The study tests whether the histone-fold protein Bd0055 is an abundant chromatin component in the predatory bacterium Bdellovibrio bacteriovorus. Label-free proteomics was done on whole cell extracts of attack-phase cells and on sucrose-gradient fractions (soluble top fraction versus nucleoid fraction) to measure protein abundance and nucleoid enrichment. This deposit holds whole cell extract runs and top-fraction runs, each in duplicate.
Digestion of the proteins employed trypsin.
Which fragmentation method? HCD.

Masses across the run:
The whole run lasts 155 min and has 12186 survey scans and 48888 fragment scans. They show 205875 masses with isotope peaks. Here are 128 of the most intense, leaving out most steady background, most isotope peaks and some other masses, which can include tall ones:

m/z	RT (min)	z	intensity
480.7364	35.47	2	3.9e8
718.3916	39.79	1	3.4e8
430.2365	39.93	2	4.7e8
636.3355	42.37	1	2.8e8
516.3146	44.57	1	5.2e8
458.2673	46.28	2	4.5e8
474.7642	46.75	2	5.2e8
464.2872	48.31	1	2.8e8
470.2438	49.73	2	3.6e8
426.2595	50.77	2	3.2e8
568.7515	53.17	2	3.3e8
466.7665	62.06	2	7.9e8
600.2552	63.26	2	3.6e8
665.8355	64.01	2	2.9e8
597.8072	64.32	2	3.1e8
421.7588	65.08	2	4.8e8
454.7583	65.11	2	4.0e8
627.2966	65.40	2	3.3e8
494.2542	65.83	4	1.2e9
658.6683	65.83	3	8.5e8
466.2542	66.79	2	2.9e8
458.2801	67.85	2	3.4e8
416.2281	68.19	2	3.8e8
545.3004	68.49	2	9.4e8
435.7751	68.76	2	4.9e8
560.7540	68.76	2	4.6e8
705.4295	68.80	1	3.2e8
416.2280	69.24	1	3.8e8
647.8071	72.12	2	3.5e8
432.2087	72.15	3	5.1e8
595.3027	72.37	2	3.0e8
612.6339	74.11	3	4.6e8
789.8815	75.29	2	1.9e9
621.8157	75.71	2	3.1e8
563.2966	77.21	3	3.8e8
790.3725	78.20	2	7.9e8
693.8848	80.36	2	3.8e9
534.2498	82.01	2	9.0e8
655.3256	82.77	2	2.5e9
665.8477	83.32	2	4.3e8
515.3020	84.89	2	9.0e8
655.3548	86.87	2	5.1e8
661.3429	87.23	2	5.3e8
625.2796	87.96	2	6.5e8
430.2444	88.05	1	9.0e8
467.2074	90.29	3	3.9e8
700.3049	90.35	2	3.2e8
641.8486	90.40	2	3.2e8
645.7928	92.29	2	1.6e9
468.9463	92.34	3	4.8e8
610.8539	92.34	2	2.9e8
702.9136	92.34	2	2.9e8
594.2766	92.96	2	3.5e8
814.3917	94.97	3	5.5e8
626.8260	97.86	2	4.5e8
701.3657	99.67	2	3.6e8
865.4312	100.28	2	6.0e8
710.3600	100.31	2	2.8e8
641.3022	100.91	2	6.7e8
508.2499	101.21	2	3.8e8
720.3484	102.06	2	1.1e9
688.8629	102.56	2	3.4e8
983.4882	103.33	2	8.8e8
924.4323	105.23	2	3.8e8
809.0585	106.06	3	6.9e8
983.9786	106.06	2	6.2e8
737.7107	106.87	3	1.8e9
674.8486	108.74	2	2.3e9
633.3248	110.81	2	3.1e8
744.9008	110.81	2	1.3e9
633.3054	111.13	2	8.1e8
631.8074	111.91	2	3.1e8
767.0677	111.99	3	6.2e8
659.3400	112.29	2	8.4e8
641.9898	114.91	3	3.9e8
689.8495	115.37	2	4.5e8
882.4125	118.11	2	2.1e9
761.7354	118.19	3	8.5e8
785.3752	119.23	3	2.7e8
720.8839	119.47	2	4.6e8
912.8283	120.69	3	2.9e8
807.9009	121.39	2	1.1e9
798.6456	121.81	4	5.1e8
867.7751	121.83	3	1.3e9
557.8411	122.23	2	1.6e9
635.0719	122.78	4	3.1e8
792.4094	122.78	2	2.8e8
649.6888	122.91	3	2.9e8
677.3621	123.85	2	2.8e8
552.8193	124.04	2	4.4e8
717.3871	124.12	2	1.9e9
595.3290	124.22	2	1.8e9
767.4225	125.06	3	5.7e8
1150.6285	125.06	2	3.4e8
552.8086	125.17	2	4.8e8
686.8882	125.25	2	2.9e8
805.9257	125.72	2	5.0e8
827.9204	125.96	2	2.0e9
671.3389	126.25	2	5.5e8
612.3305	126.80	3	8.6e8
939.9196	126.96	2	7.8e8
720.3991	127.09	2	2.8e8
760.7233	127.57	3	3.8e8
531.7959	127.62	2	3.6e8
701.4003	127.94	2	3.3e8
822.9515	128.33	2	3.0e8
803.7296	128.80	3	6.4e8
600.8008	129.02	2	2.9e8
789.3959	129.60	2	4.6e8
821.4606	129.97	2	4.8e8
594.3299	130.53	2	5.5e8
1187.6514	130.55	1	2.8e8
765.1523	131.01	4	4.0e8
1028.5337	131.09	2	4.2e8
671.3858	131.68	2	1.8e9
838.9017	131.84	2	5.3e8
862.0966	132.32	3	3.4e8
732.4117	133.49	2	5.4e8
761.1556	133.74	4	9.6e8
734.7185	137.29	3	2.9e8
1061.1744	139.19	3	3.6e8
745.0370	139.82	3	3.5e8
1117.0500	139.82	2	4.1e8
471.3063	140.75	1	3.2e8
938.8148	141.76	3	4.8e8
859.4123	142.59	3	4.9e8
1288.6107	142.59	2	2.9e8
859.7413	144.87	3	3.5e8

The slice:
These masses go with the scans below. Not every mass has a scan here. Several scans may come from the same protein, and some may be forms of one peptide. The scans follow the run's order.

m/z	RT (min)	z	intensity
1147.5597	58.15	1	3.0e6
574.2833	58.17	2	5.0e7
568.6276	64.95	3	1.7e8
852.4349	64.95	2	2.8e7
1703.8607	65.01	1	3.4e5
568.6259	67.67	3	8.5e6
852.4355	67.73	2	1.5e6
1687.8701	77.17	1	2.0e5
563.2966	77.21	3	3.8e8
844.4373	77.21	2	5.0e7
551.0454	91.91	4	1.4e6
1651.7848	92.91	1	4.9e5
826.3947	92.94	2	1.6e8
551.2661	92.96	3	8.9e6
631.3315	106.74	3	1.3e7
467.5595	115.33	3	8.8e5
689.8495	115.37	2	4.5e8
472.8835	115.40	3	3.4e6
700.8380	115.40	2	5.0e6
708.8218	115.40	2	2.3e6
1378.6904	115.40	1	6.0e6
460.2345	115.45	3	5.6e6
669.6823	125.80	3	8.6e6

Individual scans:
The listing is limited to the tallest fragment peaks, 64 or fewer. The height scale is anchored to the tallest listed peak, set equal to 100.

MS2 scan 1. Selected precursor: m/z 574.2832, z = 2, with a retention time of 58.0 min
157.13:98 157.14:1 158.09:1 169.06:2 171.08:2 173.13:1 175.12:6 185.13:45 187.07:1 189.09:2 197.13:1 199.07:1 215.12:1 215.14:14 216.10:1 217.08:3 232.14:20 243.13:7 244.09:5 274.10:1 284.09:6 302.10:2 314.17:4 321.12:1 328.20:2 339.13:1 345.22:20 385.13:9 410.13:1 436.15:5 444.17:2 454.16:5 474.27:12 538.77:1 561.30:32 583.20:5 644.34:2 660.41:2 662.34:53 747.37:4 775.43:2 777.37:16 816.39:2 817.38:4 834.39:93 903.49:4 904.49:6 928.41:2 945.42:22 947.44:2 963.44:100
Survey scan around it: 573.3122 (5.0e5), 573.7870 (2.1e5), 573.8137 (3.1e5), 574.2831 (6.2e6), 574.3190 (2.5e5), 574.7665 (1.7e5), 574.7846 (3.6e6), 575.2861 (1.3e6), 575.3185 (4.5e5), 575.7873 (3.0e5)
Peptide: ALEGDTSEIGR
Confidence: 99%
Annotated peaks:
157.13: a(2)
158.09: y(1)-NH3
169.06: int. EG-H2O
171.08: int. TS-H2O
175.12: y(1)
185.13: b(2)
187.07: int. EG
189.09: int. TS
199.07: int. DT-H2O
215.14: int. LE-CO
217.08: int. DT
232.14: y(2)
243.13: int. LE
274.10: int. GDT
284.09: int. EGD-H2O
302.10: int. EGD
314.17: b(3)
328.20: y(3)-NH3
345.22: y(3)
474.27: y(4)
538.77: y(10)++
561.30: y(5)
644.34: y(6)-H2O
662.34: y(6)
777.37: y(7)
816.39: y(8)-H2O
834.39: y(8)
945.42: y(9)-H2O
963.44: y(9)

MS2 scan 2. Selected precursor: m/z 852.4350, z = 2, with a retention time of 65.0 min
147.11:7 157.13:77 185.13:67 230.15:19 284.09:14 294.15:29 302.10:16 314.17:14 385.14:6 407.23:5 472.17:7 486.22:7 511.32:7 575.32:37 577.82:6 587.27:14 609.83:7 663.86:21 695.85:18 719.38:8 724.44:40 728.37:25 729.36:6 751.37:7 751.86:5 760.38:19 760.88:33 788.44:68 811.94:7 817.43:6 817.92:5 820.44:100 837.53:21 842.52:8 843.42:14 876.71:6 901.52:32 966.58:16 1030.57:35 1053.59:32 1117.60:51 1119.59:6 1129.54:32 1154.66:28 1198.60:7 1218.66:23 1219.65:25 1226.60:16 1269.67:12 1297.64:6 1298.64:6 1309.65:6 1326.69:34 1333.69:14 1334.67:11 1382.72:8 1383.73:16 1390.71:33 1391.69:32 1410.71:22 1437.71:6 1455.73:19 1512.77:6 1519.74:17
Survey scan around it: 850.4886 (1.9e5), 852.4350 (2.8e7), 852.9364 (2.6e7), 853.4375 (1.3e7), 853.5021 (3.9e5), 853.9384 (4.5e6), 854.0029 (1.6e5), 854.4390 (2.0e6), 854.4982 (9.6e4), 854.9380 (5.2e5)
Compared with scan 1, the neutral mass is about 556.30 Da heavier. Recurring here: scan 1's b(2) and b(3). Shifted by that mass: that scan's y(2) to 788.44 (y(7) here), y(3) to 901.52 (y(8) here), y(4) to 1030.57 (y(9) here), y(5) to 1117.60 (y(10) here), y(6) to 1218.66 (y(11) here).
Peptide: ALEGDTSEIGRPAIM[+15.9949]K
Confidence: 99%
Annotated peaks:
147.11: y(1)
157.13: a(2)
185.13: b(2)
230.15: y(2)-CH4SO
284.09: int. EGD-H2O
294.15: y(2)
302.10: int. EGD
314.17: b(3)
407.23: y(3)
486.22: b(5)
511.32: y(5)-CH4SO
575.32: y(5)
587.27: b(6)
609.83: y(11)++
663.86: y(13)-CH4SO++
695.85: y(13)++
724.44: y(7)-CH4SO
728.37: y(14)-CH4SO++
751.37: y(14)-H2O++
751.86: y(14)-NH3++
760.38: y(14)++
760.88: y(14)++ iso1
788.44: y(7)
820.44: parent-CH4SO++
837.53: y(8)-CH4SO
843.42: parent-H2O++
901.52: y(8)
966.58: y(9)-CH4SO
1030.57: y(9)
1117.60: y(10)
1129.54: b(11)
1154.66: y(11)-CH4SO
1198.60: a(12)
1218.66: y(11)
1226.60: b(12)
1297.64: b(13)
1298.64: b(13) iso1
1326.69: y(13)-CH4SO
1333.69: y(12)
1382.72: a(14)
1390.71: y(13)
1410.71: b(14)
1519.74: y(14)

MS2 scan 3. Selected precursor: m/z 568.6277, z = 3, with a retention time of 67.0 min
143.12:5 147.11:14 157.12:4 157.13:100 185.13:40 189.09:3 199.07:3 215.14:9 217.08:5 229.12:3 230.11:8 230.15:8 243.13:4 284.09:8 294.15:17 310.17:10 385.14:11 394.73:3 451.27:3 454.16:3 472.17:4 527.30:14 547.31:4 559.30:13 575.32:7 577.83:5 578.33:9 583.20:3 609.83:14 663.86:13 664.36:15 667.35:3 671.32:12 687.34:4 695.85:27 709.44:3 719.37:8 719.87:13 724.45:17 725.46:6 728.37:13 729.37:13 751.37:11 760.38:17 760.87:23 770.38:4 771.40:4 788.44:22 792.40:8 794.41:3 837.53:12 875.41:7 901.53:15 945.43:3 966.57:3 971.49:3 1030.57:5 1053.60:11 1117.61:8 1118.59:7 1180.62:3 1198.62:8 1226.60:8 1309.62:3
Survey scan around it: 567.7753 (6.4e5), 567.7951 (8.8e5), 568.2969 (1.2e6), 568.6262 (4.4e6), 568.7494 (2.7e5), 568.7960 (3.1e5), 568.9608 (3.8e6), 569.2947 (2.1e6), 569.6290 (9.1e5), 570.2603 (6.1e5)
The same neutral mass as scan 2, at another charge, but 2 min later. The peaks in common include scan 2's y(5), y(7), y(8), y(9), y(10), y(11)++, y(13)++ and y(14)++.
Peptide: ALEGDTSEIGRPAIM[+15.9949]K
Confidence: 99%
Annotated peaks:
147.11: y(1)
157.13: a(2)
185.13: b(2)
189.09: int. TS
199.07: int. DT-H2O
215.14: int. LE-CO
217.08: int. DT
230.15: y(2)-CH4SO
243.13: int. LE
294.15: y(2)
394.73: y(7)++
451.27: y(8)++
559.30: y(10)++
575.32: y(5)
577.83: y(11)-CH4SO++
609.83: y(11)++
663.86: y(13)-CH4SO++
664.36: y(13)-CH4SO++ iso1
667.35: y(12)++
687.34: y(13)-NH3++
695.85: y(13)++
724.45: y(7)-CH4SO
728.37: y(14)-CH4SO++
751.37: y(14)-H2O++
760.38: y(14)++
760.87: y(14)++ iso1
770.38: b(15)-H2O++
788.44: y(7)
837.53: y(8)-CH4SO
901.53: y(8)
966.57: y(9)-CH4SO
1030.57: y(9)
1117.61: y(10)
1226.60: b(12)

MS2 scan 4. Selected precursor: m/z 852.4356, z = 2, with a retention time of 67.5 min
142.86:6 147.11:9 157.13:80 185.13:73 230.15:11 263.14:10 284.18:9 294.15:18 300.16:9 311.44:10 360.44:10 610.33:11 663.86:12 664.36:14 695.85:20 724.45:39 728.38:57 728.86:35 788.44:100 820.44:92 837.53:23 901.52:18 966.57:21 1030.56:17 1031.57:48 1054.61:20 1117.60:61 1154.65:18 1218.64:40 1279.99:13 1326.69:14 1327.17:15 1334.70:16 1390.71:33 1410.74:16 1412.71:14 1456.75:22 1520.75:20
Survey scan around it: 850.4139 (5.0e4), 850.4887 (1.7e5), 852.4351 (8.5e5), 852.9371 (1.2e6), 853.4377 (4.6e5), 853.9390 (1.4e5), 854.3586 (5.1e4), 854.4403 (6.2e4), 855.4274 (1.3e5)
The same precursor as scan 2, but 3 min later. Recurring here: scan 2's y(2), y(7), y(8), y(9), y(10), y(11), y(13) and y(13)++.
Peptide: ALEGDTSEIGRPAIM[+15.9949]K
Confidence: 99%
Annotated peaks:
147.11: y(1)
157.13: a(2)
185.13: b(2)
230.15: y(2)-CH4SO
294.15: y(2)
300.16: int. LEG
695.85: y(13)++
724.45: y(7)-CH4SO
788.44: y(7)
820.44: parent-CH4SO++
837.53: y(8)-CH4SO
901.52: y(8)
966.57: y(9)-CH4SO
1030.56: y(9)
1117.60: y(10)
1154.65: y(11)-CH4SO
1218.64: y(11)
1326.69: y(13)-CH4SO
1390.71: y(13)

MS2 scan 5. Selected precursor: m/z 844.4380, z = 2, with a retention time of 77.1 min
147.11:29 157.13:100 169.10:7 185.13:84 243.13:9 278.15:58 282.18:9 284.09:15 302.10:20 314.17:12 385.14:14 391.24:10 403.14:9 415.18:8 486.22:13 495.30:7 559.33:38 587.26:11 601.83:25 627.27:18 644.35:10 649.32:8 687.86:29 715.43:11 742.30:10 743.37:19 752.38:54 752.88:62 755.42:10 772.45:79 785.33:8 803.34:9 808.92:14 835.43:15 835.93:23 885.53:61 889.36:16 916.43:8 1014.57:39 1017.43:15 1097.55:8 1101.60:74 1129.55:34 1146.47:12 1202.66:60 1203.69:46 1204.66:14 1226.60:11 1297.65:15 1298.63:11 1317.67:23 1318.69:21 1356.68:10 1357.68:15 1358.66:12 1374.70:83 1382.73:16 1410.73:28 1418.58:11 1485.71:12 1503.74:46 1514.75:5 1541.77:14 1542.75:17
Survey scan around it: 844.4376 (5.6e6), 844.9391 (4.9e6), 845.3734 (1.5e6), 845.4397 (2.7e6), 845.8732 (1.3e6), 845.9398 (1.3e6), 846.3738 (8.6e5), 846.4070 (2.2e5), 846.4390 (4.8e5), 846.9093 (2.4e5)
Relative to scan 2, the neutral mass is about 15.99 Da lighter. Shared peaks include that scan's b(2), b(3), b(5), b(6), b(11), b(12), b(14) and y(1). Shifted by that mass: scan 2's y(2) to 278.15, y(3) to 391.24, y(5) to 559.33, y(7) to 772.45, y(8) to 885.53.
Peptide: ALEGDTSEIGRPAIMK
Confidence: 99%
Annotated peaks:
147.11: y(1)
157.13: a(2)
169.10: int. PA
185.13: b(2)
243.13: int. LE
278.15: y(2)
282.18: int. PAI
284.09: int. EGD-H2O
302.10: int. EGD
314.17: b(3)
391.24: y(3)
403.14: int. EGDT
415.18: int. LEGD
486.22: b(5)
559.33: y(5)
587.26: b(6)
601.83: y(11)++
649.32: b(13)++
687.86: y(13)++
715.43: y(6)
743.37: y(14)-H2O++
752.38: y(14)++
752.88: y(14)++ iso1
755.42: y(7)-NH3
772.45: y(7)
785.33: b(8)-H2O
803.34: b(8)
808.92: y(15)++
835.43: parent-H2O++
835.93: parent-H2O++ iso1
885.53: y(8)
916.43: b(9)
1014.57: y(9)
1101.60: y(10)
1129.55: b(11)
1202.66: y(11)
1226.60: b(12)
1356.68: y(13)-H2O
1357.68: y(13)-NH3
1374.70: y(13)
1382.73: a(14)
1410.73: b(14)
1503.74: y(14)
1541.77: b(15)
Probably co-isolated: GTLTNGEQFDSSYDR, 2+, precursor 845.37. Ions: y(5) 627.27, y(6) 742.30, y(7) 889.36, y(9) 1146.47, y(12) 1418.58

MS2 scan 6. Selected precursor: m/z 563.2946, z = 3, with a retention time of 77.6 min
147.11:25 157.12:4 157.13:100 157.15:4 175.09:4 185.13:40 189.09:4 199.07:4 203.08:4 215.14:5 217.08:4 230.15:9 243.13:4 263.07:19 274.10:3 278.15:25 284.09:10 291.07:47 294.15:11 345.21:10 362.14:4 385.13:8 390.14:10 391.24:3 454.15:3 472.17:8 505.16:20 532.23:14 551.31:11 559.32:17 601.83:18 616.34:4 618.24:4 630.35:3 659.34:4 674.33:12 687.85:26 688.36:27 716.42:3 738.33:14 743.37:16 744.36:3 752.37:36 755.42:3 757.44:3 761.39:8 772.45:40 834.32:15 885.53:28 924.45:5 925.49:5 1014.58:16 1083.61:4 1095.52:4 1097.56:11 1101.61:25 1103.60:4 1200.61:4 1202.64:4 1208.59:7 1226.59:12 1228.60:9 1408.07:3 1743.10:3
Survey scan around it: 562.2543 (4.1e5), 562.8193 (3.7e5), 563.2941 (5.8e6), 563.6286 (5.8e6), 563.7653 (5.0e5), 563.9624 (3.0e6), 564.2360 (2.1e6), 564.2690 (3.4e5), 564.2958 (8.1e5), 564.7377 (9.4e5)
Same neutral mass as scan 5, in a different charge state. Shared peaks include scan 5's y(7), y(8), y(9), y(10), y(11), y(11)++, y(13)++ and y(14)++.
Peptide: ALEGDTSEIGRPAIMK
Confidence: 99%
Annotated peaks:
147.11: y(1)
157.13: a(2)
185.13: b(2)
189.09: int. TS
199.07: int. DT-H2O
215.14: int. LE-CO
217.08: int. DT
243.13: int. LE
274.10: int. GDT
278.15: y(2)
391.24: y(3)
551.31: y(10)++
559.32: y(5)
601.83: y(11)++
659.34: y(12)++
687.85: y(13)++
688.36: y(13)++ iso1
743.37: y(14)-H2O++
752.37: y(14)++
755.42: y(7)-NH3
772.45: y(7)
885.53: y(8)
1014.58: y(9)
1083.61: y(10)-H2O
1101.61: y(10)
1202.64: y(11)
1208.59: b(12)-H2O
1226.59: b(12)

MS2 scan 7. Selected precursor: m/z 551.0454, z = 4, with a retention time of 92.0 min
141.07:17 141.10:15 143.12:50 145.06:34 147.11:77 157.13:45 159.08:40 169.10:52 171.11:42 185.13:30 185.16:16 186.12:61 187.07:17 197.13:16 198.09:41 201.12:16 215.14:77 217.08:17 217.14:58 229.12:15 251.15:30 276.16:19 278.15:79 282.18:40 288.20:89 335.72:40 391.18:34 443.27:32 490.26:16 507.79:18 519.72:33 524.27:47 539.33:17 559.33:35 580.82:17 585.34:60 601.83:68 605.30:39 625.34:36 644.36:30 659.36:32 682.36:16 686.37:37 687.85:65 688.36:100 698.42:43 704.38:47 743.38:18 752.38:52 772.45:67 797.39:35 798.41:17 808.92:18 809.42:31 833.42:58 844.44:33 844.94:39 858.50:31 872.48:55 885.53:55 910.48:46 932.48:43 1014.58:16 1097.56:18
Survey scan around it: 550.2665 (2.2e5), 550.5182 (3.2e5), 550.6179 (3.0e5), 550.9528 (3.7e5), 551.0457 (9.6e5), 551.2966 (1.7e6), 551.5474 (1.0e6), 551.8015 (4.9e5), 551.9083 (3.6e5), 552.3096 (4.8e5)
Relative to scan 6, the neutral mass is about 513.29 Da heavier. Shared peaks include that scan's y(2), y(5), y(7), y(8), y(9), y(11)++, y(13)++ and y(14)++. Moved by the same mass: scan 6's b(2) to 698.42 (b(7) here).
Peptide: GSALK[+57.0215]ALEGDTSEIGRPAIMK
Confidence: 70%
Also possible: anything else (30%)
Annotated peaks:
145.06: b(2)
147.11: y(1)
198.09: b(3)-H2O
278.15: y(2)
282.18: int. PAI
443.27: y(8)++
507.79: y(9)++
559.33: y(5)
585.34: b(6)
601.83: y(11)++
686.37: y(19)+++
687.85: y(13)++
688.36: y(13)++ iso1
698.42: b(7)
743.38: y(14)-H2O++
752.38: y(14)++
772.45: y(7)
808.92: y(15)++
809.42: y(15)++ iso1
844.44: y(16)++
844.94: y(16)++ iso1
885.53: y(8)
1014.58: y(9)

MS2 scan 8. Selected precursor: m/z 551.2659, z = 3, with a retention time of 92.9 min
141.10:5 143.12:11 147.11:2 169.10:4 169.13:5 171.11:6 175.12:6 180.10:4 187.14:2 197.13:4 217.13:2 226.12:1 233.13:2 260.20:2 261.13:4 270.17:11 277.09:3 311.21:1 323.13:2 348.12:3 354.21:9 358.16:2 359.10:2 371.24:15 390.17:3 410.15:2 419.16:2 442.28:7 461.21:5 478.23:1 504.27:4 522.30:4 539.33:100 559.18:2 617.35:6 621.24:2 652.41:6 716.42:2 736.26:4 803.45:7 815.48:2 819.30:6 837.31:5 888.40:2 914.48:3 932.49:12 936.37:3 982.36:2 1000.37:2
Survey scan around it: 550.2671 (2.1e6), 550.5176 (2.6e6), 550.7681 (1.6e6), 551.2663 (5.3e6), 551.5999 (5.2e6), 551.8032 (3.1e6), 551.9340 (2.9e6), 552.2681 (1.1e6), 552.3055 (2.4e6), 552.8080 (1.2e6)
Peptide: LM[+15.9949]EAC[+57.0215]DTYIPAPVR
Confidence: 99%
Annotated peaks:
141.10: int. PA-CO
169.10: int. PA
175.12: y(1)
197.13: b(2)-CH4SO
233.13: a(2)
261.13: b(2)
270.17: y(5)++
277.09: int. M[+15.9949]E
348.12: int. M[+15.9949]EA
354.21: y(3)-NH3
371.24: y(3)
390.17: b(3)
442.28: y(4)
461.21: b(4)
522.30: y(5)-NH3
539.33: y(5)
621.24: b(5)
652.41: y(6)
736.26: b(6)
815.48: y(7)
819.30: b(7)-H2O
837.31: b(7)
936.37: b(8)-CH4SO
982.36: b(8)-H2O
1000.37: b(8)

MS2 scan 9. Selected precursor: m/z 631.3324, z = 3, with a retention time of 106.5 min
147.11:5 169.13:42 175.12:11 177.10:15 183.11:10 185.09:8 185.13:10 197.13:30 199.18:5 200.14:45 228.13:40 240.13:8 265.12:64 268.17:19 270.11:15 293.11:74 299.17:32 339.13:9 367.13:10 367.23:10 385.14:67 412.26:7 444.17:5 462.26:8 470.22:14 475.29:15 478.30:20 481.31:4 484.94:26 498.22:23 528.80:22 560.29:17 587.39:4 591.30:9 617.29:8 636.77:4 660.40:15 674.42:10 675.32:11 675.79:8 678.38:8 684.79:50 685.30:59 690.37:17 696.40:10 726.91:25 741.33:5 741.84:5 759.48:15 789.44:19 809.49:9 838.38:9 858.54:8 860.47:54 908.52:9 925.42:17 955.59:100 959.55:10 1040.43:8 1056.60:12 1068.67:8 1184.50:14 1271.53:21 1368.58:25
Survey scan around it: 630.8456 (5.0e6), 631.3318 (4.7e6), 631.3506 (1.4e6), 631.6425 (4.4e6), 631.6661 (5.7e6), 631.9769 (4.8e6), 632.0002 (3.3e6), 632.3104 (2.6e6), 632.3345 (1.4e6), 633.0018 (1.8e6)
Peptide: YEFPGDDIPVVK[+57.0215]GSALK
Confidence: 75%
Also possible: anything else (25%)
Annotated peaks:
147.11: y(1)
265.12: a(2)
270.11: int. PGD
293.11: b(2)
385.14: int. PGDD
475.29: y(5)
478.30: y(9)++
481.31: int. PVVK[+57.0215]
484.94: y(14)+++
498.22: int. PGDDI
660.40: y(6)
678.38: y(13)++
726.91: y(14)++
759.48: y(7)
858.54: y(8)
955.59: y(9)
1068.67: y(10)

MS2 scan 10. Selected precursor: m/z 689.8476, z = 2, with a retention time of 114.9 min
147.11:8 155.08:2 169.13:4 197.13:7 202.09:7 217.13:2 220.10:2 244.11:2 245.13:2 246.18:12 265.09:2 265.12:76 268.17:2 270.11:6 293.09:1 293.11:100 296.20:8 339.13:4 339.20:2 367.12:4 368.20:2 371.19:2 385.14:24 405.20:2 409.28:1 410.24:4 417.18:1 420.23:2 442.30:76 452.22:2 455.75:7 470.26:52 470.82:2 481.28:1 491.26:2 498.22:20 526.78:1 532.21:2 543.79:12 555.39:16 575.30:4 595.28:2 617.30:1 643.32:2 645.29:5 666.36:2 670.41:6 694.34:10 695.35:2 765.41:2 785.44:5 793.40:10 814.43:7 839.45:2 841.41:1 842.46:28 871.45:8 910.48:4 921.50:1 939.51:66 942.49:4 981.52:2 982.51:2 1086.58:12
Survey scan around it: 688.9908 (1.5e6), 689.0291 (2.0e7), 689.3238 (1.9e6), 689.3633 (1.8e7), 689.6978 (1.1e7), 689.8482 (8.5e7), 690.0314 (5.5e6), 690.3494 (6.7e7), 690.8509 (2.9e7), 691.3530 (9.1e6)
Peptide: YEFPGDDIPVVK
Confidence: 99%
Annotated peaks:
147.11: y(1)
155.08: int. PG
169.13: int. PV-CO
197.13: int. PV
217.13: int. FP-CO
245.13: int. FP
246.18: y(2)
265.12: a(2)
270.11: int. PGD
293.11: b(2)
296.20: int. PVV
385.14: int. PGDD
409.28: int. IPVV
417.18: int. FPGD
442.30: y(4)
470.26: y(9)++
498.22: int. PGDDI
543.79: y(10)++
555.39: y(5)
595.28: int. PGDDIP
670.41: y(6)
785.44: y(7)
842.46: y(8)
921.50: y(9)-H2O
939.51: y(9)
1086.58: y(10)
Probably co-isolated: WGVSAAAPVAAAAAGPAAAVEEK, 3+, precursor 689.03. Ions: b(2) 244.11, y(3) 405.20, y(5) 575.30, b(7) 643.32, y(8) 814.43, y(9) 871.45, b(10) 910.48, y(10) 942.49, b(11) 981.52

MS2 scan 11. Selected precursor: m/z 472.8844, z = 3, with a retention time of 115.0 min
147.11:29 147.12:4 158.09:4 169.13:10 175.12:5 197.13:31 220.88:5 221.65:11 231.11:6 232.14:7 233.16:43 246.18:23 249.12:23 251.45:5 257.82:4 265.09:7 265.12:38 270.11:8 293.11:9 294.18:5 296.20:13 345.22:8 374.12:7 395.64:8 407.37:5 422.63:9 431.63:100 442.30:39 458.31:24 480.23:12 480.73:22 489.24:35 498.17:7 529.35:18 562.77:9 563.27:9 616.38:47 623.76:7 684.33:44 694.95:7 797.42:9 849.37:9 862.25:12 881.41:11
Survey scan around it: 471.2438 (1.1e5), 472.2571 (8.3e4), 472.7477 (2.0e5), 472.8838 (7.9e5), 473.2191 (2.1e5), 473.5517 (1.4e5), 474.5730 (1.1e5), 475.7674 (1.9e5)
Compared with scan 10, this peptide measures about 37.95 Da heavier. Recurring here: that scan's b(2), y(1), y(2) and y(4). Moved by the same mass, divided by the ion's charge: scan 10's y(9)++ to 489.24, y(10)++ to 562.77.
Peptide: YEFPGDDIPVVK and a calcium ion in place of two protons (+37.947 Da), position not fixed by the fragments
Confidence: 90%
Annotated peaks:
147.11: y(1)
221.65: y(4)++
246.18: y(2)
265.12: a(2)
293.11: b(2)
296.20: int. PVV
442.30: y(4)
480.23: y(9)-H2O++
489.24: y(9)++
562.77: y(10)++
563.27: y(10)++ iso1
862.25: b(7)

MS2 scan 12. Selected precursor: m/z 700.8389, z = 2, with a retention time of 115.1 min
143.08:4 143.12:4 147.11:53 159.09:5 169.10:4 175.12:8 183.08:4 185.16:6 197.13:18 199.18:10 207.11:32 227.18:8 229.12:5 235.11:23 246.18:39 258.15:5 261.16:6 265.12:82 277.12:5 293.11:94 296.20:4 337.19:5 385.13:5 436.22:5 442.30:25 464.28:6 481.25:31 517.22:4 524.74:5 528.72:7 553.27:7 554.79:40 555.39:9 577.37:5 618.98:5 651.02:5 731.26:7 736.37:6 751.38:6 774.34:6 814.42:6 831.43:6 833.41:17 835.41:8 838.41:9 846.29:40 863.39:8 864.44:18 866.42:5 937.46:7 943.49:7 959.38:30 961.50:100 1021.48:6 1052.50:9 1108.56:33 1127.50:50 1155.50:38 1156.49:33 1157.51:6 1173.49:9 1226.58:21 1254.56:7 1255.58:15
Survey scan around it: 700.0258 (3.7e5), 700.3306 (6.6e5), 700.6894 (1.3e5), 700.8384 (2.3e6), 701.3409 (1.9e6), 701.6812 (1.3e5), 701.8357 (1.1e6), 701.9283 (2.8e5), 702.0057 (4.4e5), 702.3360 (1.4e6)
Compared with scan 10, this peptide measures about 21.98 Da heavier. Shared peaks include that scan's b(2), y(1), y(2), y(4) and y(5). Shifted by that mass, divided by the ion's charge: that scan's y(8) to 864.44, y(9) to 961.50, y(9)++ to 481.25, y(10) to 1108.56, y(10)++ to 554.79.
Peptide: YEFPGDDIPVVK + a sodium ion in place of a proton (+21.982 Da) (site open)
Confidence: 90%
Annotated peaks:
147.11: y(1)
197.13: int. PV
229.12: int. DI
246.18: y(2)
265.12: a(2)
277.12: int. EF
293.11: b(2)
296.20: int. PVV
442.30: y(4)
481.25: y(9)++
554.79: y(10)++
555.39: y(5)
731.26: b(6)
846.29: b(7)
864.44: y(8)
943.49: y(9)-H2O
959.38: b(8)
961.50: y(9)
1108.56: y(10)
1127.50: a(10)
1155.50: b(10)
1254.56: b(11)

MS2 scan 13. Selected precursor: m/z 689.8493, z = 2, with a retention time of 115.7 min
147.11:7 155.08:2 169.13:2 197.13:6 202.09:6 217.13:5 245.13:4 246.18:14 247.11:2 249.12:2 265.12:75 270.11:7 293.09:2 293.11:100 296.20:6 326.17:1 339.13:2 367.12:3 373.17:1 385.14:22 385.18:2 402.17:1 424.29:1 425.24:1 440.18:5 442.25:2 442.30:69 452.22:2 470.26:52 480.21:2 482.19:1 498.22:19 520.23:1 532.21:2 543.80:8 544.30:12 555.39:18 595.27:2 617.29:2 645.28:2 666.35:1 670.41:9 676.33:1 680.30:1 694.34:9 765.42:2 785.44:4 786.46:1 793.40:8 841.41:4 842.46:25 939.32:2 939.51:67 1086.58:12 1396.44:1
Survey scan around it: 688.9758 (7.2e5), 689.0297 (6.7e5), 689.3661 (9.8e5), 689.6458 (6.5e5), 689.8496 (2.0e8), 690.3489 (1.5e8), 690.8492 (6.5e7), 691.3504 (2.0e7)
Same precursor as scan 10. Shared peaks include scan 10's y(5), y(6), y(7), y(8), y(9), y(9)++, y(10) and y(10)++.
Peptide: YEFPGDDIPVVK
Confidence: 99%
Annotated peaks:
147.11: y(1)
155.08: int. PG
169.13: int. PV-CO
197.13: int. PV
217.13: int. FP-CO
245.13: int. FP
246.18: y(2)
265.12: a(2)
270.11: int. PGD
293.11: b(2)
296.20: int. PVV
385.14: int. PGDD
424.29: y(4)-H2O
425.24: int. DIPV
440.18: b(3)
442.30: y(4)
470.26: y(9)++
498.22: int. PGDDI
543.80: y(10)++
555.39: y(5)
595.27: int. PGDDIP
670.41: y(6)
785.44: y(7)
842.46: y(8)
939.51: y(9)
1086.58: y(10)

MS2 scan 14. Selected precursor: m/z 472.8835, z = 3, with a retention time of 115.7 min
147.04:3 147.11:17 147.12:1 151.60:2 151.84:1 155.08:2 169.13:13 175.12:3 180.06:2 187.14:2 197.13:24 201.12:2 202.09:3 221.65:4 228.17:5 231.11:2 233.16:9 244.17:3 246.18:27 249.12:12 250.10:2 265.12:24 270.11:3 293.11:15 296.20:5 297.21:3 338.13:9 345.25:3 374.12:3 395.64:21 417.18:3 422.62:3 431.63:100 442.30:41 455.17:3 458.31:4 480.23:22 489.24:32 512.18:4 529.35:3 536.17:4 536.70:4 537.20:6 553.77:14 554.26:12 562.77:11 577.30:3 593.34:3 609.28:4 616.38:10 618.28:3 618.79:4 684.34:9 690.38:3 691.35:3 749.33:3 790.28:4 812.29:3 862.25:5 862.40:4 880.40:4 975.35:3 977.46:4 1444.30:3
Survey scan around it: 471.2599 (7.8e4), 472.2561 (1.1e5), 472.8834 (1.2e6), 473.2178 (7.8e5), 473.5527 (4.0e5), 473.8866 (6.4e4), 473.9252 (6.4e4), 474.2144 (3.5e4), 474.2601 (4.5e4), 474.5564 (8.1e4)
Same precursor as scan 11. The peaks in common include that scan's b(2), b(7), y(1), y(2), y(4), y(4)++, y(9)++ and y(10)++.
Peptide: YEFPGDDIPVVK + a calcium ion in place of two protons (+37.947 Da) (site open)
Confidence: 90%
Annotated peaks:
147.11: y(1)
155.08: int. PG
169.13: int. PV-CO
197.13: int. PV
221.65: y(4)++
228.17: y(2)-H2O
246.18: y(2)
265.12: a(2)
293.11: b(2)
296.20: int. PVV
345.25: y(3)
442.30: y(4)
480.23: y(9)-H2O++
489.24: y(9)++
536.17: int. PGD[+37.9469]DI
553.77: y(10)-H2O++
554.26: y(10)-NH3++
562.77: y(10)++
618.28: y(11)-H2O++
618.79: y(11)-NH3++
862.25: b(7)
862.40: y(8)-H2O
880.40: y(8)
975.35: b(8)
977.46: y(9)

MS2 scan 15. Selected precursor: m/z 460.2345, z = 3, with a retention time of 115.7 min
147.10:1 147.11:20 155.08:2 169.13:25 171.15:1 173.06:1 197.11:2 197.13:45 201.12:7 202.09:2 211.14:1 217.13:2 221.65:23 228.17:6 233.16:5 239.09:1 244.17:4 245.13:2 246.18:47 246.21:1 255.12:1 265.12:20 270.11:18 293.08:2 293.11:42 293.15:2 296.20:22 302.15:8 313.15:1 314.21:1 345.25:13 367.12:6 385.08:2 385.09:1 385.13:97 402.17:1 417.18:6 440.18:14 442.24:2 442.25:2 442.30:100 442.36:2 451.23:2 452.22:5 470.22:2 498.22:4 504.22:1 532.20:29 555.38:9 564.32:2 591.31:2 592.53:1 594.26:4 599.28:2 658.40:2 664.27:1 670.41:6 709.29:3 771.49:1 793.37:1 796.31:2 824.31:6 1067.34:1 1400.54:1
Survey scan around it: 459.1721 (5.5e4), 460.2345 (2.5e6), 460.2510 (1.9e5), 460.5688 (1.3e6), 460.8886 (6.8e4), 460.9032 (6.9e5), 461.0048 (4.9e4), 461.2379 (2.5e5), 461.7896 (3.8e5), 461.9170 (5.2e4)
The same neutral mass as scan 10, in a different charge state. Recurring here: scan 10's b(2), y(1), y(2), y(4), y(5) and y(6).
Peptide: YEFPGDDIPVVK
Confidence: 99%
Annotated peaks:
147.11: y(1)
155.08: int. PG
169.13: int. PV-CO
173.06: int. GD
197.13: int. PV
211.14: int. IP
217.13: int. FP-CO
221.65: y(4)++
228.17: y(2)-H2O
245.13: int. FP
246.18: y(2)
265.12: a(2)
270.11: int. PGD
293.11: b(2)
296.20: int. PVV
302.15: int. FPG
345.25: y(3)
385.13: int. PGDD
417.18: int. FPGD
440.18: b(3)
442.30: y(4)
498.22: int. PGDDI
555.38: y(5)
594.26: b(5)
670.41: y(6)
709.29: b(6)
796.31: a(7)
824.31: b(7)

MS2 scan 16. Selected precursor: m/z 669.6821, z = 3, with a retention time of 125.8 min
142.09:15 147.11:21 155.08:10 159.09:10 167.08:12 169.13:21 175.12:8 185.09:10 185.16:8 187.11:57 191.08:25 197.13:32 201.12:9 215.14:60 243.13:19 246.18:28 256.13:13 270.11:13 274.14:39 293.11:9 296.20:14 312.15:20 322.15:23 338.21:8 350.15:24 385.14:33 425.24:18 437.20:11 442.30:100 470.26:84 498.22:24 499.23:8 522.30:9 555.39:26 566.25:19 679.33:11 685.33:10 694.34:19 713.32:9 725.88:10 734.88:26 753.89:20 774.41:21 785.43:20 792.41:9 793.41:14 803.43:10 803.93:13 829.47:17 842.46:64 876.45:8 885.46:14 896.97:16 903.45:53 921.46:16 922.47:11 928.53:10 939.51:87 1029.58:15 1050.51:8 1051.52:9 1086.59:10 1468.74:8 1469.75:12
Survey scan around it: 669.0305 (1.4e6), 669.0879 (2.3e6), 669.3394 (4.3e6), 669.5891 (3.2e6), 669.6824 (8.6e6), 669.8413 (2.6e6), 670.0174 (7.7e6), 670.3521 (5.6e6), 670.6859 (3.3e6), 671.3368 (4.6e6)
Against scan 13, the neutral mass is about 628.34 Da heavier. Recurring here: scan 13's y(2), y(4), y(5), y(7), y(8), y(9), y(9)++ and y(10). Moved by the same mass: scan 13's b(2) to 921.46 (b(7) here).
Peptide: ELLSK[+58.0055]YEFPGDDIPVVK
Confidence: 70%
Also possible: anything else (30%)
Annotated peaks:
147.11: y(1)
155.08: int. PG
169.13: int. PV-CO
197.13: int. PV
201.12: int. LS
215.14: a(2)
243.13: b(2)
246.18: y(2)
256.13: int. SK[+58.0055]-H2O
270.11: int. PGD
274.14: int. SK[+58.0055]
293.11: int. YE
296.20: int. PVV
338.21: b(3)-H2O
385.14: int. PGDD
425.24: b(4)-H2O
437.20: int. SK[+58.0055]Y
442.30: y(4)
470.26: y(9)++
498.22: int. PGDDI
555.39: y(5)
566.25: int. SK[+58.0055]YE
774.41: b(6)-H2O
785.43: y(7)
792.41: b(6)
842.46: y(8)
903.45: b(7)-H2O
921.46: b(7)
939.51: y(9)
1050.51: b(8)-H2O
1051.52: b(8)-H2O iso1
1086.59: y(10)

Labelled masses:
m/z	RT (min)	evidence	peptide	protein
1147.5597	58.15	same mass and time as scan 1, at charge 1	ALEGDTSEIGR	tuf
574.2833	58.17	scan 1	ALEGDTSEIGR	tuf
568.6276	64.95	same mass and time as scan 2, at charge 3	ALEGDTSEIGRPAIM[+15.9949]K	tuf
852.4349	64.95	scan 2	ALEGDTSEIGRPAIM[+15.9949]K	tuf
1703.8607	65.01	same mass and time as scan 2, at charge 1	ALEGDTSEIGRPAIM[+15.9949]K	tuf
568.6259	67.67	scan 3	ALEGDTSEIGRPAIM[+15.9949]K	tuf
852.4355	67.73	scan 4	ALEGDTSEIGRPAIM[+15.9949]K	tuf
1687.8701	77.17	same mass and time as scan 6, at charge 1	ALEGDTSEIGRPAIMK	tuf
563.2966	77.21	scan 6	ALEGDTSEIGRPAIMK	tuf
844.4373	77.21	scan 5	ALEGDTSEIGRPAIMK	tuf
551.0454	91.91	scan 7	GSALK[+57.0215]ALEGDTSEIGRPAIMK (uncertain)	tuf, if the peptide is right
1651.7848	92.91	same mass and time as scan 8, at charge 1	LM[+15.9949]EAC[+57.0215]DTYIPAPVR	tuf
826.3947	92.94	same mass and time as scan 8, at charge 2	LM[+15.9949]EAC[+57.0215]DTYIPAPVR	tuf
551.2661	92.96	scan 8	LM[+15.9949]EAC[+57.0215]DTYIPAPVR	tuf
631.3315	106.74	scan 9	YEFPGDDIPVVK[+57.0215]GSALK (uncertain)	tuf, if the peptide is right
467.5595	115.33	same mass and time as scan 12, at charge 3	YEFPGDDIPVVK, carrying a sodium ion in place of a proton (+21.982 Da) at an undetermined site	tuf
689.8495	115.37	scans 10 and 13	YEFPGDDIPVVK	tuf
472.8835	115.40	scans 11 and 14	YEFPGDDIPVVK plus a calcium ion in place of two protons (+37.947 Da), site not determined	tuf
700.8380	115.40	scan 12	YEFPGDDIPVVK + a sodium ion in place of a proton (+21.982 Da) (site open)	tuf
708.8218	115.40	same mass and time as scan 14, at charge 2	YEFPGDDIPVVK and a calcium ion in place of two protons (+37.947 Da), position not fixed by the fragments	tuf
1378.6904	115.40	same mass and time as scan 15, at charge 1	YEFPGDDIPVVK	tuf
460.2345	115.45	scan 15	YEFPGDDIPVVK	tuf
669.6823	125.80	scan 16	ELLSK[+58.0055]YEFPGDDIPVVK (uncertain)	tuf, if the peptide is right

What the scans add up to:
- Scans 1, 2, 3, 4, 5, 6, 8, 10, 11, 12, 13, 14 and 15: 4 peptides of Elongation factor Tu (tuf, Q6MJ00). These scans cover residues 161-172 and 178-207 of its 396 residues. Scans 7, 9 and 16 may belong here too.